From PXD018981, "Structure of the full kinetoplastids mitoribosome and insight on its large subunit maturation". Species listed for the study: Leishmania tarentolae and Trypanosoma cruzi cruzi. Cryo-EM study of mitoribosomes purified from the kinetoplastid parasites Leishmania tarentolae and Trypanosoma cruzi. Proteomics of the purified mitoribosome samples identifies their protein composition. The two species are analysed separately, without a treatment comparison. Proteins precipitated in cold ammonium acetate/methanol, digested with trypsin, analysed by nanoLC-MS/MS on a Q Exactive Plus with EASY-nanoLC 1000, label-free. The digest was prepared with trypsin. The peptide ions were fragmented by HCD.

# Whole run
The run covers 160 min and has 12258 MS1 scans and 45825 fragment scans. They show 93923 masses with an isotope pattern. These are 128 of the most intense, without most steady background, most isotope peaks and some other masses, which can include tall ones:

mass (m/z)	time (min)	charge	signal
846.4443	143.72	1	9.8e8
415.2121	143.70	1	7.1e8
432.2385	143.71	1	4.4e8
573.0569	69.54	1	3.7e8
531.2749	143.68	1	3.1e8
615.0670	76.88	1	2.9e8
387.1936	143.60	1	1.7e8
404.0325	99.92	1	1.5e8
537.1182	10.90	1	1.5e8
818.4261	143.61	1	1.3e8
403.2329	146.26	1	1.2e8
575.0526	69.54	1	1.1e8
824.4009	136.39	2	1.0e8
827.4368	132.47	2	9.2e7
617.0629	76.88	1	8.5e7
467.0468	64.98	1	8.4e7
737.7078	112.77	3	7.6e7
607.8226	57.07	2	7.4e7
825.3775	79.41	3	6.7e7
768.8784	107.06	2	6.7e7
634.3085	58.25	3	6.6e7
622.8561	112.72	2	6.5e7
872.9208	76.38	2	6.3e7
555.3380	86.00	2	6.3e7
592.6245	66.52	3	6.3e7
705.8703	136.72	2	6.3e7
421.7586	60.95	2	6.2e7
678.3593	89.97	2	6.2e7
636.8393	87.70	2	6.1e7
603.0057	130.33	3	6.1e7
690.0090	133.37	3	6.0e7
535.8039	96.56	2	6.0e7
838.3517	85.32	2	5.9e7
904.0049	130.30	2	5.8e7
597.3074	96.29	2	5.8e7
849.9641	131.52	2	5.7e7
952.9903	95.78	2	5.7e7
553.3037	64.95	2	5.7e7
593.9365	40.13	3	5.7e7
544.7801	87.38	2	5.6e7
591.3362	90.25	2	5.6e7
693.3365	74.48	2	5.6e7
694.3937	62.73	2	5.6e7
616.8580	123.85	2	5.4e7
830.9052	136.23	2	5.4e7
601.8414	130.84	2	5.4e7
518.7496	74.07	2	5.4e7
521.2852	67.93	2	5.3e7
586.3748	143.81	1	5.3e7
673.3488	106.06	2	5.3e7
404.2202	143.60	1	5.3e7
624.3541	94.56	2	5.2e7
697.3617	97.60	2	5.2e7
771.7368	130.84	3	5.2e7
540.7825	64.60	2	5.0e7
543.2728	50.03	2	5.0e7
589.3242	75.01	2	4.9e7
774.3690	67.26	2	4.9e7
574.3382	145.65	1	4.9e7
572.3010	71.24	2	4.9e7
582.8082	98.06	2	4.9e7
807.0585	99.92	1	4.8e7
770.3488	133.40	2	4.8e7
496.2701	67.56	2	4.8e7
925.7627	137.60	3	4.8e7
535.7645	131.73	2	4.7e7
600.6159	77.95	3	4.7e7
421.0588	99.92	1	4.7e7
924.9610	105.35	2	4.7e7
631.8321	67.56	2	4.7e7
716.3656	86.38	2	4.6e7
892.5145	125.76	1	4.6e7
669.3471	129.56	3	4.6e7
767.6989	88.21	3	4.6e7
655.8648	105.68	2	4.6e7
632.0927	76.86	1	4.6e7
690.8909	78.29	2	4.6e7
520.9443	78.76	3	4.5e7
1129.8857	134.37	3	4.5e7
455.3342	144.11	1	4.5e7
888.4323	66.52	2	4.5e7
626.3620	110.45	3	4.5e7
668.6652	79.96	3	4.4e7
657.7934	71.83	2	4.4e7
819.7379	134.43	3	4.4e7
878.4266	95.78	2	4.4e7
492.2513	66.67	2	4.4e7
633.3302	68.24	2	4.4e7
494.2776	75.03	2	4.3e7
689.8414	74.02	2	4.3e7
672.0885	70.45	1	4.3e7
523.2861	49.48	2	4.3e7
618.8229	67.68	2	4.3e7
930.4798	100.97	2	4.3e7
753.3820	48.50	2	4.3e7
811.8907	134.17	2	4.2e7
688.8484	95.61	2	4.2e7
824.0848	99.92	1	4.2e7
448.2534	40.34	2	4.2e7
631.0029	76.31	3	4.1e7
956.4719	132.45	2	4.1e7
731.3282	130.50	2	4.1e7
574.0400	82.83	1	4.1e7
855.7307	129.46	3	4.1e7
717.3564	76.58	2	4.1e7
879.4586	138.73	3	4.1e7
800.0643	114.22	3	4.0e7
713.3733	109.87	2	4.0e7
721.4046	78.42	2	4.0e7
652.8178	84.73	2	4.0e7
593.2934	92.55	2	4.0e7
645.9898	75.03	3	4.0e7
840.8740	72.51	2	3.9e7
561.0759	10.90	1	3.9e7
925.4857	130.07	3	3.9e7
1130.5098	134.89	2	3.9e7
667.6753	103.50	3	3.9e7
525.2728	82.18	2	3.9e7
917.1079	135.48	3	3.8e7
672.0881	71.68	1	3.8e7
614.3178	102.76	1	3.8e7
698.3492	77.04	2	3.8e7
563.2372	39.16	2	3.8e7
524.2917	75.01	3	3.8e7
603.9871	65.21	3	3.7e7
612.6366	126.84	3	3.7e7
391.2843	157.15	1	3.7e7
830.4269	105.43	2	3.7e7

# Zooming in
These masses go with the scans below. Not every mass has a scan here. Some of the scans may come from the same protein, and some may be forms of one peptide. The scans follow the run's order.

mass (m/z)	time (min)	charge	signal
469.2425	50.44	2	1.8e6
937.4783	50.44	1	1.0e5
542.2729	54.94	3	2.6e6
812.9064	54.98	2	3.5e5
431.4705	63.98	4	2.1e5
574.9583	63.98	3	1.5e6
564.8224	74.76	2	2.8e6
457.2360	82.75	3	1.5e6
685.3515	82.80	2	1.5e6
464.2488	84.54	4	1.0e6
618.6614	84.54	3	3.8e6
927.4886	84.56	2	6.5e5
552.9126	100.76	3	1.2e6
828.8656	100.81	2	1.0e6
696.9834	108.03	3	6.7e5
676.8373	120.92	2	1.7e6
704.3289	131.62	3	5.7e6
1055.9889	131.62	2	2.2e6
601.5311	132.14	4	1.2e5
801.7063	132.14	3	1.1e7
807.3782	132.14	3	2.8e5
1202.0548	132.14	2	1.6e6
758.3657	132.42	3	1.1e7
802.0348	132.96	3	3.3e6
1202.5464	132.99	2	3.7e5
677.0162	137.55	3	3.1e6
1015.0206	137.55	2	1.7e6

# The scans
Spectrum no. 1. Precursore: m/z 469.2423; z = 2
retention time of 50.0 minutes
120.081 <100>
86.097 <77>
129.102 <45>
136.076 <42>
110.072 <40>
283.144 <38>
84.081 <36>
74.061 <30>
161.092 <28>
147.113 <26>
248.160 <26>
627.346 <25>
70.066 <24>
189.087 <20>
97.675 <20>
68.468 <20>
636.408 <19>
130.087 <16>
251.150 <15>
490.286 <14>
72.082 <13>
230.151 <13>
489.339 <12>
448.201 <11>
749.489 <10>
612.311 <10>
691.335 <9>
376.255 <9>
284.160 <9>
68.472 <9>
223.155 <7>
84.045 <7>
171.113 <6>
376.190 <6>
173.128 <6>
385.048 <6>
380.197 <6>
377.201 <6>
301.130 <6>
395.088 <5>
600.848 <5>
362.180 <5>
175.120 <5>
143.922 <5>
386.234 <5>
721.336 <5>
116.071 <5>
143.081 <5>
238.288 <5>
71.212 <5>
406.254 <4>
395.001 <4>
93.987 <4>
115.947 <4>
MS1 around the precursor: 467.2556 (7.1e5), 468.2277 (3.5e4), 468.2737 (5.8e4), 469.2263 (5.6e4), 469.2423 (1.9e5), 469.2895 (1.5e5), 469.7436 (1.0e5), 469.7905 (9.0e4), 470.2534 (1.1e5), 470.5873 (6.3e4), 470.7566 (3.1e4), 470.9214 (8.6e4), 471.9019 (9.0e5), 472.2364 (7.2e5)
Fragment ions:
| m/z | ion |
|---|---|
| 147.113 | y1 |
| 248.160 | y2 |
| 377.201 | y3 |
| 490.286 | y4 |
| 627.346 | y5 |
| 448.201 | b3 |
| 129.102 | y1-H2O |
| 130.087 | y1-NH3 |
| 230.151 | y2-H2O |
| 283.144 | a2 |
| 223.155 | HL-CO internal |
| 251.150 | HL internal |
| 301.130 | YH internal |
| 74.061 | imm(T) |
| 84.045 | imm(E-H2O) |
| 84.081 | imm(K-NH3) |
| 86.097 | imm(L/I) |
| 110.072 | imm(H) |
| 120.081 | imm(F) |
| 136.076 | imm(Y) |
Proposed peptides:
* FYHLETK, 99%
Probably mixed in: TSLFLTKK, charge 2, m/z 469.29; its peaks: b2 189.087, y3 376.255, y4 489.339, y5 636.408, y6 749.489

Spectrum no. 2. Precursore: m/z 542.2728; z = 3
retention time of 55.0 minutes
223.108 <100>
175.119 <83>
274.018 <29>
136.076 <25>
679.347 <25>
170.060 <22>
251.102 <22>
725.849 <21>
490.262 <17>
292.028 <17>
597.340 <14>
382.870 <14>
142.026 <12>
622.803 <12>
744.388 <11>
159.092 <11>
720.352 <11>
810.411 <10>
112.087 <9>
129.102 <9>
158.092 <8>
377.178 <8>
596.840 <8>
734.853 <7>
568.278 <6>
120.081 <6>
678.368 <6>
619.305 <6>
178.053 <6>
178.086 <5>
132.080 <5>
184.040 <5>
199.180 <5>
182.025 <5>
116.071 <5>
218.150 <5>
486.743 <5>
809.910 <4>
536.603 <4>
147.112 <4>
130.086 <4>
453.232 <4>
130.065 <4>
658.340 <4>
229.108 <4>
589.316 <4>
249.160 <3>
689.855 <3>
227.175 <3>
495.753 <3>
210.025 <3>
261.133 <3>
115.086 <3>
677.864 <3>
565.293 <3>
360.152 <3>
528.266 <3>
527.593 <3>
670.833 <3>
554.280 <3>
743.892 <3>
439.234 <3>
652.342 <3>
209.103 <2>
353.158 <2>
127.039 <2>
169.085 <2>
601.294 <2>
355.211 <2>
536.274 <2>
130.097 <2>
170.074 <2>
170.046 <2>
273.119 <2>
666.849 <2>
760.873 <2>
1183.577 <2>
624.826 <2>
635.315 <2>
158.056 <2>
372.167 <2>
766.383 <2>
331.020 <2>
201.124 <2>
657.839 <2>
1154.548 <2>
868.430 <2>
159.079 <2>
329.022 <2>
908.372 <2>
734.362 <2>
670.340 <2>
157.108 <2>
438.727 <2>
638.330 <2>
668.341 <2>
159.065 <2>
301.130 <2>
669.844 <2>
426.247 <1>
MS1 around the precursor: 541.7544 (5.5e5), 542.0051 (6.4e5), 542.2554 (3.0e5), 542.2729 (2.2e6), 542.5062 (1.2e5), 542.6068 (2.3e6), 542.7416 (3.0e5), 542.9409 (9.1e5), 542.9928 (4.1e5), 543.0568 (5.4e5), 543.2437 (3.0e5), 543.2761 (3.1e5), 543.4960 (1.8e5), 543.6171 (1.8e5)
Fragment ions:
| m/z | ion |
|---|---|
| 175.119 | y1 |
| 377.178 | y3 |
| 490.262 | y4 |
| 619.305 | y5 |
| 720.352 | y6 |
| 438.727 | y7++ |
| 495.753 | y8++ |
| 251.102 | b2 |
| 635.315 | b5 |
| 453.232 | b7++ |
| 568.278 | b9++ |
| 624.826 | b10++ |
| 668.341 | b11++ |
| 725.849 | b12++ |
| 157.108 | y1-H2O |
| 158.092 | y1-NH3 |
| 273.119 | y2-NH3 |
| 360.152 | y3-NH3 |
| 601.294 | y5-H2O |
| 486.743 | y8-H2O++ |
| 565.293 | y9-NH3++ |
| 622.803 | y10-NH3++ |
| 679.347 | y11-NH3++ |
| 760.873 | y12-NH3++ |
| 223.108 | a2 |
| 536.274 | prec-H2O+++ |
| 536.603 | prec-NH3+++ |
| 201.124 | LS internal |
| 112.087 | imm(R-NH3) |
| 136.076 | imm(Y) |
Proposed peptides:
* SYLDRNRTELSDR, 99%

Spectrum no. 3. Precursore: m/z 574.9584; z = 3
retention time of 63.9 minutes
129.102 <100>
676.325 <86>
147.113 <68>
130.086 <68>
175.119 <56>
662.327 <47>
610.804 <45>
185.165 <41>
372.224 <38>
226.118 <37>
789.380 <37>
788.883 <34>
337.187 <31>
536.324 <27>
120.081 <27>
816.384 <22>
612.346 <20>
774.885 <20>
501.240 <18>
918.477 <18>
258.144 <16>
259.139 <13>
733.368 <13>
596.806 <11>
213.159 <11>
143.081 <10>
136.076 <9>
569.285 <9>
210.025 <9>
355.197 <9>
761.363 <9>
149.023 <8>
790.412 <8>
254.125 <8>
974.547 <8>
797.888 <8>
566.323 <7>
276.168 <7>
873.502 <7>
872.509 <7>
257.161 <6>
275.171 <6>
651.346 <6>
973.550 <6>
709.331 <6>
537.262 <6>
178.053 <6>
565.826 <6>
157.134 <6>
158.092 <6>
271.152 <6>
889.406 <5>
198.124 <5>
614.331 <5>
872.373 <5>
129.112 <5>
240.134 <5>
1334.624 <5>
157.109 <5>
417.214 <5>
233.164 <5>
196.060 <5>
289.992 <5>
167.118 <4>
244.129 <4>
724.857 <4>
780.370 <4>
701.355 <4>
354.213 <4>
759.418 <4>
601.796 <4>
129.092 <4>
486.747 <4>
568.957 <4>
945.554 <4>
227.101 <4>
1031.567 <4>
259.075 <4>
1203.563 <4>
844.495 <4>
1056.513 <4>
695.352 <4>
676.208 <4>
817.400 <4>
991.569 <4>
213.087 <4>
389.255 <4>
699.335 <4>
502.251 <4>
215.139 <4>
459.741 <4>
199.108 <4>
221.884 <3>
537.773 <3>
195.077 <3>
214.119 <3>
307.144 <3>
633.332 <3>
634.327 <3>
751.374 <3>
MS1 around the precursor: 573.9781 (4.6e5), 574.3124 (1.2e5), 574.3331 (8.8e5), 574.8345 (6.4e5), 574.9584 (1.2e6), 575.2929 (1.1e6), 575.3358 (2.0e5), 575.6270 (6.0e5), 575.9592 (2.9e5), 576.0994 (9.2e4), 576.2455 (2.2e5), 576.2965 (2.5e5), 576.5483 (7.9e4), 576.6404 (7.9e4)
Fragment ions:
| m/z | ion |
|---|---|
| 147.113 | y1 |
| 275.171 | y2 |
| 372.224 | y3 |
| 751.374 | y6 |
| 271.152 | b2 |
| 501.240 | b4 |
| 614.331 | b5 |
| 701.355 | b6 |
| 816.384 | b7 |
| 486.747 | b8++ |
| 537.262 | b9++ |
| 610.804 | b10++ |
| 676.325 | b11++ |
| 724.857 | b12++ |
| 788.883 | b13++ |
| 129.102 | y1-H2O |
| 130.086 | y1-NH3 |
| 257.161 | y2-H2O |
| 258.144 | y2-NH3 |
| 354.213 | y3-H2O |
| 355.197 | y3-NH3 |
| 733.368 | y6-H2O |
| 254.125 | b2-NH3 |
| 1056.513 | b9-NH3 |
| 1203.563 | b10-NH3 |
| 601.796 | b10-H2O++ |
| 1334.624 | b11-NH3 |
| 780.370 | b13-NH3++ |
| 568.957 | prec-H2O+++ |
| 569.285 | prec-NH3+++ |
| 198.124 | PQ-CO internal |
| 226.118 | PQ internal |
| 120.081 | imm(F) |
| 129.112 | imm(R) |
| 789.380 | b13++ 13C |
Proposed peptides:
* NRTELSDRTFMPQK, 98%

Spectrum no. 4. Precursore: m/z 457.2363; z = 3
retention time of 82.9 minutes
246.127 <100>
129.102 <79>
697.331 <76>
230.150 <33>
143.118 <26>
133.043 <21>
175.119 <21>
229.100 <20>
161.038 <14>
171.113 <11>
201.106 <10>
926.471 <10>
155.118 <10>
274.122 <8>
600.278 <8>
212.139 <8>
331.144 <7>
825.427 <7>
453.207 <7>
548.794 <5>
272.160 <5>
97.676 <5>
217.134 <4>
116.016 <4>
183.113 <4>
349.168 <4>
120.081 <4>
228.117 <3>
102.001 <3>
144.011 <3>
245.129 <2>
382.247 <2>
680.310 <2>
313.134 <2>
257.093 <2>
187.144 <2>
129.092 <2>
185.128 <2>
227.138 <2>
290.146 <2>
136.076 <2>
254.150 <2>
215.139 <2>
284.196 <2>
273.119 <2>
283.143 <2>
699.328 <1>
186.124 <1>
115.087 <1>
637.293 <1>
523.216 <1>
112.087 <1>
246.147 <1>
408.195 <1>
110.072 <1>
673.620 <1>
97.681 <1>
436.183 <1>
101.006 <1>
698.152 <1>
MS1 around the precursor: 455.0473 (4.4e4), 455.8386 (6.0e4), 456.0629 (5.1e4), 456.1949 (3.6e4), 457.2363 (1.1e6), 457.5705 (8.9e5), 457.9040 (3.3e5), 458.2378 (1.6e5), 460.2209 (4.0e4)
Fragment ions:
| m/z | ion |
|---|---|
| 175.119 | y1 |
| 290.146 | y2 |
| 453.207 | y3 |
| 600.278 | y4 |
| 697.331 | y5 |
| 349.168 | y5++ |
| 825.427 | y6 |
| 926.471 | y7 |
| 548.794 | y9++ |
| 274.122 | b2 |
| 331.144 | b3 |
| 273.119 | y2-NH3 |
| 436.183 | y3-NH3 |
| 680.310 | y5-NH3 |
| 313.134 | b3-H2O |
| 133.043 | a1 |
| 246.127 | a2 |
| 143.118 | IG-CO internal |
| 171.113 | IG internal |
| 187.144 | IT-CO internal |
| 212.139 | TK-H2O internal |
| 215.139 | IT internal |
| 217.134 | PF-CO internal |
| 230.150 | TK internal |
| 245.129 | PF internal |
| 254.150 | GIT-H2O internal |
| 272.160 | GIT internal |
| 284.196 | IGI internal |
| 408.195 | PFY internal |
| 523.216 | PFYD internal |
| 112.087 | imm(R-NH3) |
| 120.081 | imm(F) |
| 136.076 | imm(Y) |
Proposed peptides:
* C(cam)IGITKPFYDR, 99%

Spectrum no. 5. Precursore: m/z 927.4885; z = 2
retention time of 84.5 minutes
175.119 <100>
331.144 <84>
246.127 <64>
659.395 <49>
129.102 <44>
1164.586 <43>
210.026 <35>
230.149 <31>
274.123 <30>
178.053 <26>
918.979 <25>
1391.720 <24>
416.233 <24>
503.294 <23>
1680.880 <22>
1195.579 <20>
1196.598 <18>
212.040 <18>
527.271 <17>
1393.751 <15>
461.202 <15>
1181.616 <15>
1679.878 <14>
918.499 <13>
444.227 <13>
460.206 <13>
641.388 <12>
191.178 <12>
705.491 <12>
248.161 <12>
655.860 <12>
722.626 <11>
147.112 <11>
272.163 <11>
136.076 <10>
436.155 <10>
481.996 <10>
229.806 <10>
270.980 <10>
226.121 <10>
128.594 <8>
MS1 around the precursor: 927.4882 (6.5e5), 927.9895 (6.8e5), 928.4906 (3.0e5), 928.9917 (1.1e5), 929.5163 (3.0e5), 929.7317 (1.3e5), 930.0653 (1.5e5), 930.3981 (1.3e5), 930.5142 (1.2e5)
Relative to scan 4, this peptide measures about 484.28 Da heavier. Recurring here: that scan's b2, b3 and y1. Moved by the same mass: that scan's y5 to 1181.616 (y9 here).
Fragment ions:
| m/z | ion |
|---|---|
| 175.119 | y1 |
| 503.294 | y4 |
| 659.395 | y5 |
| 1181.616 | y9 |
| 274.123 | b2 |
| 331.144 | b3 |
| 444.227 | b4 |
| 1195.579 | b10 |
| 641.388 | y5-H2O |
| 1164.586 | y9-NH3 |
| 246.127 | a2 |
| 416.233 | a4 |
| 918.979 | prec-NH3++ |
| 230.149 | TK internal |
| 136.076 | imm(Y) |
Proposed peptides:
* C(cam)IGITKPFYDRNTLR, 99%

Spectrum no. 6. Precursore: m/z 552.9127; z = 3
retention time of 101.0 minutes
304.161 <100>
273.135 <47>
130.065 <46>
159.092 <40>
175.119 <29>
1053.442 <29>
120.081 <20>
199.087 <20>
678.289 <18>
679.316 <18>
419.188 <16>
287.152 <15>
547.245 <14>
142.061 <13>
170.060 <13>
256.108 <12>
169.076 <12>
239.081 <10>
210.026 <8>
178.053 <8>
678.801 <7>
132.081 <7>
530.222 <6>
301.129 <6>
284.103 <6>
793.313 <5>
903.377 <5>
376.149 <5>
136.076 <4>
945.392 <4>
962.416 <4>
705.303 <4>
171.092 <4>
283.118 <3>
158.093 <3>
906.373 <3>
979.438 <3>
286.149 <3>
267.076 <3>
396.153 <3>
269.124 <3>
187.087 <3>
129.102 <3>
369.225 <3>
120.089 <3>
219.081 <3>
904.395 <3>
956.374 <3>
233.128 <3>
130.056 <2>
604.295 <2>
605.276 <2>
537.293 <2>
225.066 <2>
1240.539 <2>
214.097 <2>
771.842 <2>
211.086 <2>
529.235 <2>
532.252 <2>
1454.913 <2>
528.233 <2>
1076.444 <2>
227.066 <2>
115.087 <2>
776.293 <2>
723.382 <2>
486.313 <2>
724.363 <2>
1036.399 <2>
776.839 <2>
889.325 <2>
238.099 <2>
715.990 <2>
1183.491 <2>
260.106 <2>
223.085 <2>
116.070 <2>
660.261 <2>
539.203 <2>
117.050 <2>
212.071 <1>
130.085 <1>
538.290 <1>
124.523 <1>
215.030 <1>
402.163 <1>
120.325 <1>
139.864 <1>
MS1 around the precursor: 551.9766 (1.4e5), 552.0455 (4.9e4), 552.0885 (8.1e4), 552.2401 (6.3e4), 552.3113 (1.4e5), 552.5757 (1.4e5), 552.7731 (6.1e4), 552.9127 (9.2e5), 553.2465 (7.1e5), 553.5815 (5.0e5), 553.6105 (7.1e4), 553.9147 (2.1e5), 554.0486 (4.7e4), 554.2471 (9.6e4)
Fragment ions:
| m/z | ion |
|---|---|
| 175.119 | y1 |
| 304.161 | y2 |
| 419.188 | y3 |
| 547.245 | y4 |
| 678.289 | y5 |
| 793.313 | y6 |
| 956.374 | y7 |
| 1053.442 | y8 |
| 605.276 | y9++ |
| 678.801 | y10++ |
| 771.842 | y11++ |
| 301.129 | b2 |
| 604.295 | b4 |
| 979.438 | b7 |
| 158.093 | y1-NH3 |
| 286.149 | y2-H2O |
| 402.163 | y3-NH3 |
| 529.235 | y4-H2O |
| 530.222 | y4-NH3 |
| 776.293 | y6-NH3 |
| 1036.399 | y8-NH3 |
| 283.118 | b2-H2O |
| 284.103 | b2-NH3 |
| 962.416 | b7-NH3 |
| 273.135 | a2 |
| 260.106 | MQ internal |
| 376.149 | PYD internal |
| 532.252 | RPYD internal |
| 120.081 | imm(F) |
| 136.076 | imm(Y) |
| 159.092 | imm(W) |
Proposed peptides:
* NWFRPYDMQDER, 99%

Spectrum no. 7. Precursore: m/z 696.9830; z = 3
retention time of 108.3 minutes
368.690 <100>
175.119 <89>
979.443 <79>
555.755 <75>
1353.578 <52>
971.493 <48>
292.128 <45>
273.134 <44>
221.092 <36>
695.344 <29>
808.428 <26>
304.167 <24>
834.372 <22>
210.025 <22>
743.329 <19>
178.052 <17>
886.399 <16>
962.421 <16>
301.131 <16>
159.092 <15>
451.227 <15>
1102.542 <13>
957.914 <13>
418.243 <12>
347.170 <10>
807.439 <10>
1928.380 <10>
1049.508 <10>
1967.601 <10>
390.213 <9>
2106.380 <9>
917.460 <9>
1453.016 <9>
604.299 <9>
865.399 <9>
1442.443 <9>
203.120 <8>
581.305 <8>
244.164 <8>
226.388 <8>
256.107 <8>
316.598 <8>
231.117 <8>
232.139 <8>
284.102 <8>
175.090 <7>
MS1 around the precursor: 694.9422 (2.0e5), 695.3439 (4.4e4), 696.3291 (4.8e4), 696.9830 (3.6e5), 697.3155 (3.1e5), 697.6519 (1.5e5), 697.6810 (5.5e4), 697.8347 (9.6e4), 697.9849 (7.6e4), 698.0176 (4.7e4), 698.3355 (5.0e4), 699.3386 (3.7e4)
Compared with scan 6, this peptide measures about 432.21 Da heavier. Recurring here: that scan's b2, b4, b7, y1 and y2.
Fragment ions:
| m/z | ion |
|---|---|
| 175.119 | y1 |
| 304.167 | y2 |
| 451.227 | y3 |
| 368.690 | y5++ |
| 743.329 | y11++ |
| 301.131 | b2 |
| 604.299 | b4 |
| 979.443 | b7 |
| 555.755 | b8++ |
| 1353.578 | b10 |
| 957.914 | b14++ |
| 834.372 | y6-NH3 |
| 886.399 | y13-NH3++ |
| 284.102 | b2-NH3 |
| 962.421 | b7-NH3 |
| 273.134 | a2 |
| 159.092 | imm(W) |
Proposed peptides:
* NWFRPYDMQDERFER, 99%

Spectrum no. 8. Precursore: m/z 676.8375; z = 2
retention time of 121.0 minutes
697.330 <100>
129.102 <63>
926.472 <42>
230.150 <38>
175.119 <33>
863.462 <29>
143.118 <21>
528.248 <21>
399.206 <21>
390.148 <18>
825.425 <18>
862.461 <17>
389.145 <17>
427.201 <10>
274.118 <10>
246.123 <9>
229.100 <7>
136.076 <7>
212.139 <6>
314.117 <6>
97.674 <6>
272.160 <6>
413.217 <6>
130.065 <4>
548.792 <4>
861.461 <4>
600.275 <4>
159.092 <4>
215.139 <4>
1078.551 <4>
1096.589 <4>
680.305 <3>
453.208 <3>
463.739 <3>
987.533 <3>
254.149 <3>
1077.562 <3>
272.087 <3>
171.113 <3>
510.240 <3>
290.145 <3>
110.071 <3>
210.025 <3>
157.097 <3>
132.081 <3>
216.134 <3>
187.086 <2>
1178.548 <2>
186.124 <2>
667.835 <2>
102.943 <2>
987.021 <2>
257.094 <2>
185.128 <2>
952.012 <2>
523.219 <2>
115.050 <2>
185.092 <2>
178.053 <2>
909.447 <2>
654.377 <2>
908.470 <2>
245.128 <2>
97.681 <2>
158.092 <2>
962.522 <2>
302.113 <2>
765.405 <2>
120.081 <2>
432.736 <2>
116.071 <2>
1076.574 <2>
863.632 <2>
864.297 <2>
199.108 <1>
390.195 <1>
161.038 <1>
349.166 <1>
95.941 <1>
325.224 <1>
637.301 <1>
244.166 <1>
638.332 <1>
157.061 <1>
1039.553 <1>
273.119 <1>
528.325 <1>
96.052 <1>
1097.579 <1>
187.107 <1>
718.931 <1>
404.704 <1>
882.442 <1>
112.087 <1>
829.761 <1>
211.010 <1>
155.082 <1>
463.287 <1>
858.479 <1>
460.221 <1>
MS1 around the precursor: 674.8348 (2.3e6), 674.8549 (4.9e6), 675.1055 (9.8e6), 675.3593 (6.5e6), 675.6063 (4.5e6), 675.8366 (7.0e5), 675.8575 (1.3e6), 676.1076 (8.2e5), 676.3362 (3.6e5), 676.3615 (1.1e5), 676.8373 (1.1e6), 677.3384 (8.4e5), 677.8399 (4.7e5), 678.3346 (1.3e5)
Relative to scan 4, this peptide measures about 17.03 Da lighter. The peaks in common include scan 4's y2, y3, y4, y5, y5++, y6, y7 and y9++. Shifted by that mass: that scan's b2 to 257.094, b3 to 314.117.
Fragment ions:
| m/z | ion |
|---|---|
| 175.119 | y1 |
| 290.145 | y2 |
| 453.208 | y3 |
| 600.275 | y4 |
| 697.330 | y5 |
| 349.166 | y5++ |
| 825.425 | y6 |
| 413.217 | y6++ |
| 926.472 | y7 |
| 463.739 | y7++ |
| 1039.553 | y8 |
| 548.792 | y9++ |
| 257.094 | b2 |
| 314.117 | b3 |
| 427.201 | b4 |
| 528.248 | b5 |
| 1178.548 | b10 |
| 158.092 | y1-NH3 |
| 273.119 | y2-NH3 |
| 680.305 | y5-NH3 |
| 404.704 | y6-NH3++ |
| 908.470 | y7-H2O |
| 909.447 | y7-NH3 |
| 510.240 | b5-H2O |
| 638.332 | b6-H2O |
| 229.100 | a2 |
| 399.206 | a4 |
| 667.835 | prec-H2O++ |
| 143.118 | IG-CO internal |
| 171.113 | IG internal |
| 212.139 | TK-H2O internal |
| 215.139 | IT internal |
| 230.150 | TK internal |
| 245.128 | PF internal |
| 254.149 | GIT-H2O internal |
| 272.160 | GIT internal |
| 523.219 | PFYD internal |
| 112.087 | imm(R-NH3) |
| 120.081 | imm(F) |
| 136.076 | imm(Y) |
Proposed peptides:
* C(pyrocam)IGITKPFYDR, 75%
* anything else, 25%

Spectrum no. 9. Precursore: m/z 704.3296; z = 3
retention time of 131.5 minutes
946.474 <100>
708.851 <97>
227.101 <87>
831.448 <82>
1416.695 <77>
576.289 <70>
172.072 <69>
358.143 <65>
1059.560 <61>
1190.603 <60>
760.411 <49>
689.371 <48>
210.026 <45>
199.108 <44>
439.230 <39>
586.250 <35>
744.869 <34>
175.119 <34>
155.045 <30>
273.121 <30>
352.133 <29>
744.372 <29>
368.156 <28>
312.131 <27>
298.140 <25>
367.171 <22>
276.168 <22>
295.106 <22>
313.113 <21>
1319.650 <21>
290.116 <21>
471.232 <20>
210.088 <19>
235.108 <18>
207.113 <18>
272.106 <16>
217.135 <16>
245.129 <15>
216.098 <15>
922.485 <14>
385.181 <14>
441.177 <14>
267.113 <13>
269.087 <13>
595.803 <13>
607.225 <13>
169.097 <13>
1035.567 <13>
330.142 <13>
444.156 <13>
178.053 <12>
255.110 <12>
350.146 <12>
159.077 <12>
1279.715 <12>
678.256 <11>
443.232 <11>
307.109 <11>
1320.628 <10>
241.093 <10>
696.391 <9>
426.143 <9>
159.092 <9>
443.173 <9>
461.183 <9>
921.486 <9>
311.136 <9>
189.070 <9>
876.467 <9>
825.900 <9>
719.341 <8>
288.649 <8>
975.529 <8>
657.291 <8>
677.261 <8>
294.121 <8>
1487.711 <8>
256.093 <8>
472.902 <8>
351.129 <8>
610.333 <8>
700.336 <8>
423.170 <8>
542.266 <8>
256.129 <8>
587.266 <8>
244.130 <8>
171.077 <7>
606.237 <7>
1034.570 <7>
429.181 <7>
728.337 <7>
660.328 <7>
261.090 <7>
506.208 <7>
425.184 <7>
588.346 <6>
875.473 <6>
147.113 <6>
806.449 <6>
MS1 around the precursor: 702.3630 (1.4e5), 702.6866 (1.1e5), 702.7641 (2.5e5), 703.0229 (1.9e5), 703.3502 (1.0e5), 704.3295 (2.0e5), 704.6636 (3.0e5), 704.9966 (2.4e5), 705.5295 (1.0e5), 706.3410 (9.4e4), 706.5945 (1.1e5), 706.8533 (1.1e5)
Fragment ions:
| m/z | ion |
|---|---|
| 175.119 | y1 |
| 276.168 | y2 |
| 439.230 | y3 |
| 576.289 | y4 |
| 288.649 | y4++ |
| 689.371 | y5 |
| 760.411 | y6 |
| 831.448 | y7 |
| 946.474 | y8 |
| 1059.560 | y9 |
| 1190.603 | y10 |
| 595.803 | y10++ |
| 1319.650 | y11 |
| 660.328 | y11++ |
| 1416.695 | y12 |
| 708.851 | y12++ |
| 744.372 | y13++ |
| 825.900 | y14++ |
| 172.072 | b2 |
| 273.121 | b3 |
| 330.142 | b4 |
| 461.183 | b5 |
| 700.336 | y12-NH3++ |
| 155.045 | b2-NH3 |
| 255.110 | b3-H2O |
| 256.093 | b3-NH3 |
| 312.131 | b4-H2O |
| 313.113 | b4-NH3 |
| 443.173 | b5-H2O |
| 444.156 | b5-NH3 |
| 606.237 | b6-H2O |
| 607.225 | b6-NH3 |
| 678.256 | b7-NH3 |
| 245.129 | a3 |
| 159.077 | TG internal |
| 169.097 | AP internal |
| 189.070 | GM internal |
| 199.108 | PE-CO internal |
| 207.113 | YA-CO internal |
| 216.098 | NT internal |
| 227.101 | PE internal |
| 235.108 | YA internal |
| 261.090 | EM internal |
| 272.106 | TGM-H2O internal |
| 290.116 | TGM internal |
| 298.140 | APE internal |
| 352.133 | GMY internal |
| 358.143 | PEM internal |
| 423.170 | GMYA internal |
| 429.181 | APEM internal |
| 657.291 | PEMLDA internal |
| 744.869 | y13++ 13C |
Proposed peptides:
* GNTGMYAPEMLDAALHYTR, 99%

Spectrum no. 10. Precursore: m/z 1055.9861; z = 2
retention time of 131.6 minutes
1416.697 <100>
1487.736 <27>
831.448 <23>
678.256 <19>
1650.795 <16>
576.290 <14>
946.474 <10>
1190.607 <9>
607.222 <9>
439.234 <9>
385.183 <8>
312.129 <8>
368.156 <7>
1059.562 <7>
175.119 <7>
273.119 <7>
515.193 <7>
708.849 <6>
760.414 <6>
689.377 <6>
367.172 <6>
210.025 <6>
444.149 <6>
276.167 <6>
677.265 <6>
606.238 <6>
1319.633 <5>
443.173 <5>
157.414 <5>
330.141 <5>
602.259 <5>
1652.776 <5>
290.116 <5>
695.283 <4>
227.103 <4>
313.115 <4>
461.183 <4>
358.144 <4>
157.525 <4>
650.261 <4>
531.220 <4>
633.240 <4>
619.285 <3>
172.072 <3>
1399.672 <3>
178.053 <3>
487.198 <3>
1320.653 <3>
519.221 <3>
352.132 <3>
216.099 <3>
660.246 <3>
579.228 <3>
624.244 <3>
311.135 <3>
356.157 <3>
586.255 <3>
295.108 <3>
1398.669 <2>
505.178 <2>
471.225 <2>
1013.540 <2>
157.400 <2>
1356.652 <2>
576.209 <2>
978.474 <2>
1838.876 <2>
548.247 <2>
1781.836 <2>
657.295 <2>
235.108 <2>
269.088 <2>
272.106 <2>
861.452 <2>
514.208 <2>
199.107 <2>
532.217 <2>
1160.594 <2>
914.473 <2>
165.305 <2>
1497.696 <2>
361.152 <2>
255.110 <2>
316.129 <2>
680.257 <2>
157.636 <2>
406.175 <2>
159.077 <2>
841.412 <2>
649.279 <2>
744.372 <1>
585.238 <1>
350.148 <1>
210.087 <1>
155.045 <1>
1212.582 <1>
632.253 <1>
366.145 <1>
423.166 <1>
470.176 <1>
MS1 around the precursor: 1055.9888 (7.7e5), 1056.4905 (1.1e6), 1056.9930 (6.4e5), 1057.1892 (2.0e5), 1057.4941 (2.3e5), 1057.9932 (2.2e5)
The same neutral mass as scan 9, in a different charge state and at about the same time. Recurring here: that scan's y7, y8, y9, y10, y11, y12, y12++ and y13++.
Fragment ions:
| m/z | ion |
|---|---|
| 175.119 | y1 |
| 276.167 | y2 |
| 439.234 | y3 |
| 576.290 | y4 |
| 689.377 | y5 |
| 760.414 | y6 |
| 831.448 | y7 |
| 946.474 | y8 |
| 1059.562 | y9 |
| 1190.607 | y10 |
| 1319.633 | y11 |
| 1416.697 | y12 |
| 708.849 | y12++ |
| 1487.736 | y13 |
| 744.372 | y13++ |
| 1650.795 | y14 |
| 1781.836 | y15 |
| 1838.876 | y16 |
| 172.072 | b2 |
| 273.119 | b3 |
| 330.141 | b4 |
| 461.183 | b5 |
| 624.244 | b6 |
| 695.283 | b7 |
| 1399.672 | y12-NH3 |
| 155.045 | b2-NH3 |
| 255.110 | b3-H2O |
| 312.129 | b4-H2O |
| 313.115 | b4-NH3 |
| 443.173 | b5-H2O |
| 606.238 | b6-H2O |
| 607.222 | b6-NH3 |
| 677.265 | b7-H2O |
| 678.256 | b7-NH3 |
| 159.077 | TG internal |
| 199.107 | PE-CO internal |
| 216.099 | NT internal |
| 227.103 | PE internal |
| 235.108 | YA internal |
| 272.106 | TGM-H2O internal |
| 290.116 | TGM internal |
| 352.132 | GMY internal |
| 358.144 | PEM internal |
| 471.225 | PEML internal |
| 586.255 | PEMLD internal |
| 657.295 | PEMLDA internal |
Proposed peptides:
* GNTGMYAPEMLDAALHYTR, 99%

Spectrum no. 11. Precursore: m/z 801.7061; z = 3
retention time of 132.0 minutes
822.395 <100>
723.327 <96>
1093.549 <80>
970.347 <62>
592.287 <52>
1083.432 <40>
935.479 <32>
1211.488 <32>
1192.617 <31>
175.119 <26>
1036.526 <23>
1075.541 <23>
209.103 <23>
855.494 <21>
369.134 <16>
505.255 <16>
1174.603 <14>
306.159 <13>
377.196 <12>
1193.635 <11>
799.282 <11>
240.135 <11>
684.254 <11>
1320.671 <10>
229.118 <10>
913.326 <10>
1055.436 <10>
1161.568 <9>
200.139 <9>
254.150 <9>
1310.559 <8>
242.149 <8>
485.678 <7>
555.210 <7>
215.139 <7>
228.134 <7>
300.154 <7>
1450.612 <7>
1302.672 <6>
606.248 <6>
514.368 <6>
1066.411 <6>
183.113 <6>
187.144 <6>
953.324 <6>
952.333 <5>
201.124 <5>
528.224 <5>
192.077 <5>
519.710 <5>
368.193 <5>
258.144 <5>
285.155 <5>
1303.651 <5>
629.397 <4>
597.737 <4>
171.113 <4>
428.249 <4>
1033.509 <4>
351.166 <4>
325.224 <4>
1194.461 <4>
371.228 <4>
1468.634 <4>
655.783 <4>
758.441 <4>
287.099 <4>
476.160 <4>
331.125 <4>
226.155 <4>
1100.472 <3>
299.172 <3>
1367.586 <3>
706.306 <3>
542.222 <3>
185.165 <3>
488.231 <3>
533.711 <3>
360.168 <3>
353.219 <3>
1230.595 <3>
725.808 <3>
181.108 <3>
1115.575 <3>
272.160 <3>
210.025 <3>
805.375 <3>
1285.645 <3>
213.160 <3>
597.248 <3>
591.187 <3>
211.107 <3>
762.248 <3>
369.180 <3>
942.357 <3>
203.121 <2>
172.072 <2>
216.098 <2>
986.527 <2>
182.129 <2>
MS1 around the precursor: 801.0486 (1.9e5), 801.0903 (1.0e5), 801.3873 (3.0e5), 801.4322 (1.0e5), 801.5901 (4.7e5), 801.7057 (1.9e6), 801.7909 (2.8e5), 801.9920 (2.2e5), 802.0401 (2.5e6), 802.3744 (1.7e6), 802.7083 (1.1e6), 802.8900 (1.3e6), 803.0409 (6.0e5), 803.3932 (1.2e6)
Fragment ions:
| m/z | ion |
|---|---|
| 175.119 | y1 |
| 306.159 | y2 |
| 377.196 | y3 |
| 505.255 | y4 |
| 592.287 | y5 |
| 723.327 | y6 |
| 822.395 | y7 |
| 935.479 | y8 |
| 1036.526 | y9 |
| 1093.549 | y10 |
| 1192.617 | y11 |
| 1320.671 | y12 |
| 209.103 | b2 |
| 369.134 | b3 |
| 555.210 | b4 |
| 684.254 | b5 |
| 799.282 | b6 |
| 913.326 | b7 |
| 970.347 | b8 |
| 485.678 | b8++ |
| 1083.432 | b9 |
| 542.222 | b9++ |
| 1211.488 | b10 |
| 606.248 | b10++ |
| 1310.559 | b11 |
| 655.783 | b11++ |
| 1367.586 | b12 |
| 1468.634 | b13 |
| 360.168 | y3-NH3 |
| 488.231 | y4-NH3 |
| 706.306 | y6-NH3 |
| 805.375 | y7-NH3 |
| 1075.541 | y10-H2O |
| 1174.603 | y11-H2O |
| 1302.672 | y12-H2O |
| 1303.651 | y12-NH3 |
| 952.333 | b8-H2O |
| 953.324 | b8-NH3 |
| 1066.411 | b9-NH3 |
| 533.711 | b9-NH3++ |
| 1194.461 | b10-NH3 |
| 597.248 | b10-H2O++ |
| 597.737 | b10-NH3++ |
| 1450.612 | b13-H2O |
| 725.808 | b13-H2O++ |
| 181.108 | a2 |
| 942.357 | a8 |
| 1055.436 | a9 |
| 171.113 | GL internal |
| 172.072 | NG internal |
| 185.165 | LV-CO internal |
| 187.144 | TL-CO internal |
| 200.139 | QV-CO internal |
| 213.160 | LV internal |
| 215.139 | TL internal |
| 216.098 | SQ internal |
| 228.134 | QV internal |
| 240.135 | VGT-H2O internal |
| 242.149 | LQ internal |
| 254.150 | GTL-H2O internal |
| 258.144 | VGT internal |
| 272.160 | GTL internal |
| 285.155 | NGL internal |
| 287.099 | DNG internal |
| 299.172 | GLQ internal |
| 371.228 | VGTL internal |
| 476.160 | C(cam)WE internal |
| 591.187 | C(cam)WED internal |
Proposed peptides:
* AHC(cam)WEDNGLQVGTLVMSQAMR, 99%

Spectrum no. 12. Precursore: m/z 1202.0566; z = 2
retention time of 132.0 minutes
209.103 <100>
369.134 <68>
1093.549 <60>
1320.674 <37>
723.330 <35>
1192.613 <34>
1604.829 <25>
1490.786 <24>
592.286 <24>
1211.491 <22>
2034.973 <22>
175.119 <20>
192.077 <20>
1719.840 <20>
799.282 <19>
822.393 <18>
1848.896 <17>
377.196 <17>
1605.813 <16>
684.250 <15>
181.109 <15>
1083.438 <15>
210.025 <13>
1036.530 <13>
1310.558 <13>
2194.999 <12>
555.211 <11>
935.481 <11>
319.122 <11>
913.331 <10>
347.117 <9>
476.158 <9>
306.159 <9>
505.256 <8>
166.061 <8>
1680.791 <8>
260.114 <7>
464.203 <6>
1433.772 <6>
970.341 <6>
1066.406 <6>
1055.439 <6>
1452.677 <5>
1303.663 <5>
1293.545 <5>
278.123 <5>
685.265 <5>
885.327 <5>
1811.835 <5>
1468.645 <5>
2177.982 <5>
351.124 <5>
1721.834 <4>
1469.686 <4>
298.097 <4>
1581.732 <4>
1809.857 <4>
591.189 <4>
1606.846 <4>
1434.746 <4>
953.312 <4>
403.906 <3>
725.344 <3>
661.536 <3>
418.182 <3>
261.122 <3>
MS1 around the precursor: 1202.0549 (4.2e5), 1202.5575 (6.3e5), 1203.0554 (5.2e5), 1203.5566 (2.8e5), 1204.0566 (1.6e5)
The same neutral mass as scan 11, at another charge and at about the same time. The peaks in common include that scan's y5, y6, y7, y8, y9, y10, y11 and y12.
Fragment ions:
| m/z | ion |
|---|---|
| 175.119 | y1 |
| 306.159 | y2 |
| 377.196 | y3 |
| 505.256 | y4 |
| 592.286 | y5 |
| 723.330 | y6 |
| 822.393 | y7 |
| 935.481 | y8 |
| 1036.530 | y9 |
| 1093.549 | y10 |
| 1192.613 | y11 |
| 1320.674 | y12 |
| 1433.772 | y13 |
| 1490.786 | y14 |
| 1604.829 | y15 |
| 1719.840 | y16 |
| 1848.896 | y17 |
| 2034.973 | y18 |
| 2194.999 | y19 |
| 209.103 | b2 |
| 369.134 | b3 |
| 555.211 | b4 |
| 684.250 | b5 |
| 799.282 | b6 |
| 913.331 | b7 |
| 970.341 | b8 |
| 1083.438 | b9 |
| 1211.491 | b10 |
| 1310.558 | b11 |
| 1468.645 | b13 |
| 1581.732 | b14 |
| 1680.791 | b15 |
| 1811.835 | b16 |
| 1303.663 | y12-NH3 |
| 2177.982 | y19-NH3 |
| 351.124 | b3-H2O |
| 953.312 | b8-NH3 |
| 1066.406 | b9-NH3 |
| 1293.545 | b11-NH3 |
| 181.109 | a2 |
| 885.327 | a7 |
| 1055.439 | a9 |
| 298.097 | HC(cam) internal |
| 319.122 | C(cam)W-CO internal |
| 347.117 | C(cam)W internal |
| 476.158 | C(cam)WE internal |
| 591.189 | C(cam)WED internal |
Proposed peptides:
* AHC(cam)WEDNGLQVGTLVMSQAMR, 99%

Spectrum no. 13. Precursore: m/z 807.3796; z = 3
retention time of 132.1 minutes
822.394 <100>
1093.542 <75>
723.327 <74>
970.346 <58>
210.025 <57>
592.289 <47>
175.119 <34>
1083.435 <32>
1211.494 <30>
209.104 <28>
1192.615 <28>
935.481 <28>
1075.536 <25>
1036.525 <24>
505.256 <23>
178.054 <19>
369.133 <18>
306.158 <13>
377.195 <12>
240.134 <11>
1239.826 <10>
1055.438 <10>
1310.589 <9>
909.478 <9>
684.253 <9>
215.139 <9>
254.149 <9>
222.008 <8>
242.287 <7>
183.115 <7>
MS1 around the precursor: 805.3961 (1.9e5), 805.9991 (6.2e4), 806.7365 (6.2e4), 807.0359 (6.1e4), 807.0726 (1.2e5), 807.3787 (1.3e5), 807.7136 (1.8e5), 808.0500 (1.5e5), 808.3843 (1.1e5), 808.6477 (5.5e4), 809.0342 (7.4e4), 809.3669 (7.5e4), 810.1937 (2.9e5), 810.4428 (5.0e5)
Fragment ions:
| m/z | ion |
|---|---|
| 175.119 | y1 |
| 306.158 | y2 |
| 377.195 | y3 |
| 505.256 | y4 |
| 592.289 | y5 |
| 723.327 | y6 |
| 822.394 | y7 |
| 935.481 | y8 |
| 1036.525 | y9 |
| 1093.542 | y10 |
| 1192.615 | y11 |
| 209.104 | b2 |
| 369.133 | b3 |
| 1075.536 | y10-H2O |
| 215.139 | TL internal |
Proposed peptides:
* AHC(cam)W(ox)EDNGLQVGTLVMSQAMR selected as M+1, 90%

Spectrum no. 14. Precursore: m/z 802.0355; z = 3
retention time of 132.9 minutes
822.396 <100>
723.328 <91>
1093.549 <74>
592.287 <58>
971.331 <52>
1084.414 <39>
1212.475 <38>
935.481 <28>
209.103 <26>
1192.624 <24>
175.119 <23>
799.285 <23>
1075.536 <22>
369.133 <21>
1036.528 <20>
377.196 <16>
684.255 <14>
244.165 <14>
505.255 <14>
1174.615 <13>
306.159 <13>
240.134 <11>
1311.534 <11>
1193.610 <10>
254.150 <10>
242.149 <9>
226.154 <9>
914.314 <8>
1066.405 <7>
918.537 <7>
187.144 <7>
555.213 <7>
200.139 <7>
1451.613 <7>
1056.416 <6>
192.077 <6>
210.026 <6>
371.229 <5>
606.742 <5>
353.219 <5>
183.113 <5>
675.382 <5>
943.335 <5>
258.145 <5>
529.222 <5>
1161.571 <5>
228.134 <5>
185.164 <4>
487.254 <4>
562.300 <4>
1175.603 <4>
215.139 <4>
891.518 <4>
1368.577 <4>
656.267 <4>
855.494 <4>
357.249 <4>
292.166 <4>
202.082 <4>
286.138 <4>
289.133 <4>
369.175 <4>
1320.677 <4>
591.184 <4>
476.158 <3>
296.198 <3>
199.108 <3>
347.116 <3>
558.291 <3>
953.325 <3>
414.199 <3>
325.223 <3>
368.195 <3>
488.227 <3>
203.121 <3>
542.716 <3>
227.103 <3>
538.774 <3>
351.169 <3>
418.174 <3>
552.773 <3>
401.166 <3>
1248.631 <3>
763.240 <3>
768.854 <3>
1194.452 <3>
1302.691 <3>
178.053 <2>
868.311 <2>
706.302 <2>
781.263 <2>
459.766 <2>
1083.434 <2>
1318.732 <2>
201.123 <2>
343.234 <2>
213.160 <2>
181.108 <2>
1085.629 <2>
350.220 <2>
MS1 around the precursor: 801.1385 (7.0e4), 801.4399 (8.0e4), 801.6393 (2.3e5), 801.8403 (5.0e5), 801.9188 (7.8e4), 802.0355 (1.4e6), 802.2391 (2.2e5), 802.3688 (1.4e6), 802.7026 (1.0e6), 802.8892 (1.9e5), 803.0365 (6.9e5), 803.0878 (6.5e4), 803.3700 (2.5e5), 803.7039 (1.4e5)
Against scan 12, this peptide measures about 0.99 Da heavier. Shared peaks include that scan's y5, y6, y7, y8, y9, y10, y11 and y12. Shifted by that mass: scan 12's b7 to 914.314, b8 to 971.331, b9 to 1084.414, b10 to 1212.475, b11 to 1311.534.
Fragment ions:
| m/z | ion |
|---|---|
| 175.119 | y1 |
| 306.159 | y2 |
| 377.196 | y3 |
| 505.255 | y4 |
| 592.287 | y5 |
| 723.328 | y6 |
| 822.396 | y7 |
| 935.481 | y8 |
| 1036.528 | y9 |
| 1093.549 | y10 |
| 1192.624 | y11 |
| 1320.677 | y12 |
| 209.103 | b2 |
| 369.133 | b3 |
| 555.213 | b4 |
| 684.255 | b5 |
| 799.285 | b6 |
| 914.314 | b7 |
| 971.331 | b8 |
| 1084.414 | b9 |
| 542.716 | b9++ |
| 1212.475 | b10 |
| 606.742 | b10++ |
| 1311.534 | b11 |
| 289.133 | y2-NH3 |
| 488.227 | y4-NH3 |
| 706.302 | y6-NH3 |
| 1075.536 | y10-H2O |
| 1174.615 | y11-H2O |
| 953.325 | b8-H2O |
| 1066.405 | b9-H2O |
| 1194.452 | b10-H2O |
| 1451.613 | b13-H2O |
| 181.108 | a2 |
| 943.335 | a8 |
| 1056.416 | a9 |
| 185.164 | LV-CO internal |
| 187.144 | TL-CO internal |
| 200.139 | QV-CO internal |
| 213.160 | LV internal |
| 215.139 | TL internal |
| 228.134 | QV internal |
| 240.134 | VGT-H2O internal |
| 242.149 | LQ internal |
| 258.145 | VGT internal |
| 286.138 | N(deam)GL internal |
| 347.116 | C(cam)W internal |
| 371.229 | VGTL internal |
| 401.166 | DN(deam)GL internal |
| 414.199 | N(deam)GLQ internal |
| 418.174 | MSQA internal |
| 476.158 | C(cam)WE internal |
| 591.184 | C(cam)WED internal |
Proposed peptides:
* AHC(cam)WEDN(deam)GLQVGTLVMSQAMR, 99%

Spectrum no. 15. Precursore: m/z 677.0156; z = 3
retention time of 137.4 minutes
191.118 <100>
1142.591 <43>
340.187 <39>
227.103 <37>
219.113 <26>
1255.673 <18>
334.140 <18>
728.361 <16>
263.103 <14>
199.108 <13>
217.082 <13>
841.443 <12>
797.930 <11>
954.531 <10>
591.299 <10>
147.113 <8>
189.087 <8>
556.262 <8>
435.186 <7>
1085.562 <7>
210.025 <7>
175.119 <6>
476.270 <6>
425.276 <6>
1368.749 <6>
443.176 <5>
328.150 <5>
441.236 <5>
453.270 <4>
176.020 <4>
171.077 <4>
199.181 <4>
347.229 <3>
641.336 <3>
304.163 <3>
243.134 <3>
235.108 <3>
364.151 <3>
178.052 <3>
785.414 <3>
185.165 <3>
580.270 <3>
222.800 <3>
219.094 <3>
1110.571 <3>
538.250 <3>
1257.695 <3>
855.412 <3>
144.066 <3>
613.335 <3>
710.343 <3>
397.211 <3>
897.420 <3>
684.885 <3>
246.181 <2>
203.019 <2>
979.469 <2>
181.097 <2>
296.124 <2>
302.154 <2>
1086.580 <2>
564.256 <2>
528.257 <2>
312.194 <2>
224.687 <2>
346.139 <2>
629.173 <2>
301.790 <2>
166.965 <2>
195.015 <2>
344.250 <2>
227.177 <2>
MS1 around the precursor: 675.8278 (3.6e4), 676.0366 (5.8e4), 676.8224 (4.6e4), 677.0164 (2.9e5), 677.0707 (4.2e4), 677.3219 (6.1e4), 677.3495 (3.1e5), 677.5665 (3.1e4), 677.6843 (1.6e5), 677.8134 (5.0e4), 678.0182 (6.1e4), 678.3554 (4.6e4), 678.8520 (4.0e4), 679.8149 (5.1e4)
Fragment ions:
| m/z | ion |
|---|---|
| 147.113 | y1 |
| 246.181 | y2 |
| 347.229 | y3 |
| 476.270 | y4 |
| 591.299 | y5 |
| 728.361 | y6 |
| 841.443 | y7 |
| 954.531 | y8 |
| 1085.562 | y9 |
| 1142.591 | y10 |
| 1255.673 | y11 |
| 1368.749 | y12 |
| 684.885 | y12++ |
| 797.930 | y14++ |
| 219.113 | b2 |
| 334.140 | b3 |
| 435.186 | b4 |
| 710.343 | y6-H2O |
| 191.118 | a2 |
| 181.097 | TP-H2O internal |
| 189.087 | DT-CO internal |
| 199.108 | TP internal |
| 199.181 | LI-CO internal |
| 217.082 | DT internal |
| 227.103 | PE internal |
| 227.177 | LI internal |
| 235.108 | FD-CO internal |
| 243.134 | EL internal |
| 263.103 | FD internal |
| 302.154 | IGM internal |
| 328.150 | TPE internal |
| 340.187 | PEL internal |
| 346.139 | FDT-H2O internal |
| 364.151 | FDT internal |
| 441.236 | TPEL internal |
| 443.176 | DTPE internal |
| 453.270 | PELI internal |
| 641.336 | PELIGM internal |
Proposed peptides:
* AFDTPELIGMLLHDETVK, 99%

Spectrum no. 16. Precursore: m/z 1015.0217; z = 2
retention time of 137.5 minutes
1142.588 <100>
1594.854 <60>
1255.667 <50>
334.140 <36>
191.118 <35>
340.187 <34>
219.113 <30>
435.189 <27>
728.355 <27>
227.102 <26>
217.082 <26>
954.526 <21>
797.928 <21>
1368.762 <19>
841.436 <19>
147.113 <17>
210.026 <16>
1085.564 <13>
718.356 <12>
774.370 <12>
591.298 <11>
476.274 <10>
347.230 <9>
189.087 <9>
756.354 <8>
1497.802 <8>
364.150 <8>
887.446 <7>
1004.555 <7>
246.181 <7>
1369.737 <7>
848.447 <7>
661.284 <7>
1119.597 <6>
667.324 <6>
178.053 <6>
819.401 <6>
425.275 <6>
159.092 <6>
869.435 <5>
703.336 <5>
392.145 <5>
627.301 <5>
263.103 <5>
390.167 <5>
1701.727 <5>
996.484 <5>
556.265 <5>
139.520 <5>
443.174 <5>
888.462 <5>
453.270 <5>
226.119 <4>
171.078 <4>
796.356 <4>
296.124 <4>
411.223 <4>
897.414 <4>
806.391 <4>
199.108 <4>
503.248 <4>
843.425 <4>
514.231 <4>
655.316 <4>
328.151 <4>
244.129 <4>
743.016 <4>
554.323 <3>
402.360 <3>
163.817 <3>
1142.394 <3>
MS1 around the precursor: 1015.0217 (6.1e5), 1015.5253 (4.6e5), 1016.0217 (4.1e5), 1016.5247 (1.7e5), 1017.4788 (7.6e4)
The same neutral mass as scan 15, at another charge and at about the same time. Shared peaks include that scan's y6, y7, y8, y9, y10, y11, y12 and y14++.
Fragment ions:
| m/z | ion |
|---|---|
| 147.113 | y1 |
| 246.181 | y2 |
| 347.230 | y3 |
| 476.274 | y4 |
| 591.298 | y5 |
| 728.355 | y6 |
| 841.436 | y7 |
| 954.526 | y8 |
| 1085.564 | y9 |
| 1142.588 | y10 |
| 1255.667 | y11 |
| 1368.762 | y12 |
| 1497.802 | y13 |
| 1594.854 | y14 |
| 797.928 | y14++ |
| 848.447 | y15++ |
| 219.113 | b2 |
| 334.140 | b3 |
| 435.189 | b4 |
| 661.284 | b6 |
| 774.370 | b7 |
| 887.446 | b8 |
| 514.231 | b5-H2O |
| 756.354 | b7-H2O |
| 869.435 | b8-H2O |
| 191.118 | a2 |
| 189.087 | DT-CO internal |
| 199.108 | TP internal |
| 217.082 | DT internal |
| 227.102 | PE internal |
| 263.103 | FD internal |
| 328.151 | TPE internal |
| 340.187 | PEL internal |
| 364.150 | FDT internal |
| 443.174 | DTPE internal |
| 453.270 | PELI internal |
Proposed peptides:
* AFDTPELIGMLLHDETVK, 99%

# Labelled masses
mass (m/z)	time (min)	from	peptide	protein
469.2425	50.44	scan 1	FYHLETK	Uncharacterized protein (A0A640KFB9)
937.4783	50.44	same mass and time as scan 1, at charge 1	FYHLETK	Uncharacterized protein (A0A640KFB9)
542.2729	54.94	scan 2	SYLDRNRTELSDR	Uncharacterized protein (A0A640KFB9)
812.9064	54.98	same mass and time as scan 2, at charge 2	SYLDRNRTELSDR	Uncharacterized protein (A0A640KFB9)
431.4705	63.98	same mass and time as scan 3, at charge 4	NRTELSDRTFMPQK	Uncharacterized protein (A0A640KFB9)
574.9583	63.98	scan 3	NRTELSDRTFMPQK	Uncharacterized protein (A0A640KFB9)
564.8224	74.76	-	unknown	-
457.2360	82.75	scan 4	C(cam)IGITKPFYDR	Uncharacterized protein (A0A640KFB9)
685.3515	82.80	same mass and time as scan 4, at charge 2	C(cam)IGITKPFYDR	Uncharacterized protein (A0A640KFB9)
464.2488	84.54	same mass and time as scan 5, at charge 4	C(cam)IGITKPFYDRNTLR	Uncharacterized protein (A0A640KFB9)
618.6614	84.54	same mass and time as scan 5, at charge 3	C(cam)IGITKPFYDRNTLR	Uncharacterized protein (A0A640KFB9)
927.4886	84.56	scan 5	C(cam)IGITKPFYDRNTLR	Uncharacterized protein (A0A640KFB9)
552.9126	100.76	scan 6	NWFRPYDMQDER	Uncharacterized protein (A0A640KFB9)
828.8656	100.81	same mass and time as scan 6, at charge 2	NWFRPYDMQDER	Uncharacterized protein (A0A640KFB9)
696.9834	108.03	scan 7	NWFRPYDMQDERFER	Uncharacterized protein (A0A640KFB9)
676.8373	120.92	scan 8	C(pyrocam)IGITKPFYDR (uncertain)	Uncharacterized protein (A0A640KFB9), if the peptide is right
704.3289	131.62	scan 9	GNTGMYAPEMLDAALHYTR	Uncharacterized protein (A0A640KFB9)
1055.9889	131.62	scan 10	GNTGMYAPEMLDAALHYTR	Uncharacterized protein (A0A640KFB9)
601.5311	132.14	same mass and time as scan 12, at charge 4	AHC(cam)WEDNGLQVGTLVMSQAMR	Uncharacterized protein (A0A640KFB9)
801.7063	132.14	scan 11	AHC(cam)WEDNGLQVGTLVMSQAMR	Uncharacterized protein (A0A640KFB9)
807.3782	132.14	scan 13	AHC(cam)W(ox)EDNGLQVGTLVMSQAMR selected as M+1	Uncharacterized protein (A0A640KFB9)
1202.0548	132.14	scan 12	AHC(cam)WEDNGLQVGTLVMSQAMR	Uncharacterized protein (A0A640KFB9)
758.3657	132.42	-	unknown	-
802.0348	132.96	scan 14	AHC(cam)WEDN(deam)GLQVGTLVMSQAMR	Uncharacterized protein (A0A640KFB9)
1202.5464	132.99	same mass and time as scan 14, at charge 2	AHC(cam)WEDN(deam)GLQVGTLVMSQAMR	Uncharacterized protein (A0A640KFB9)
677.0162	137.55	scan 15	AFDTPELIGMLLHDETVK	Uncharacterized protein (A0A640KFB9)
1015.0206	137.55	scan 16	AFDTPELIGMLLHDETVK	Uncharacterized protein (A0A640KFB9)

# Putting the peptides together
- Scans 1, 2, 3, 4, 5, 6, 7, 9, 10, 11, 12, 13, 14, 15 and 16: 10 peptides of Uncharacterized protein (LtaPh_2117000, A0A640KFB9). These scans cover residues 45-78, 87-93, 98-134 and 141-176 of its 544 residues. Scan 8 may belong here too.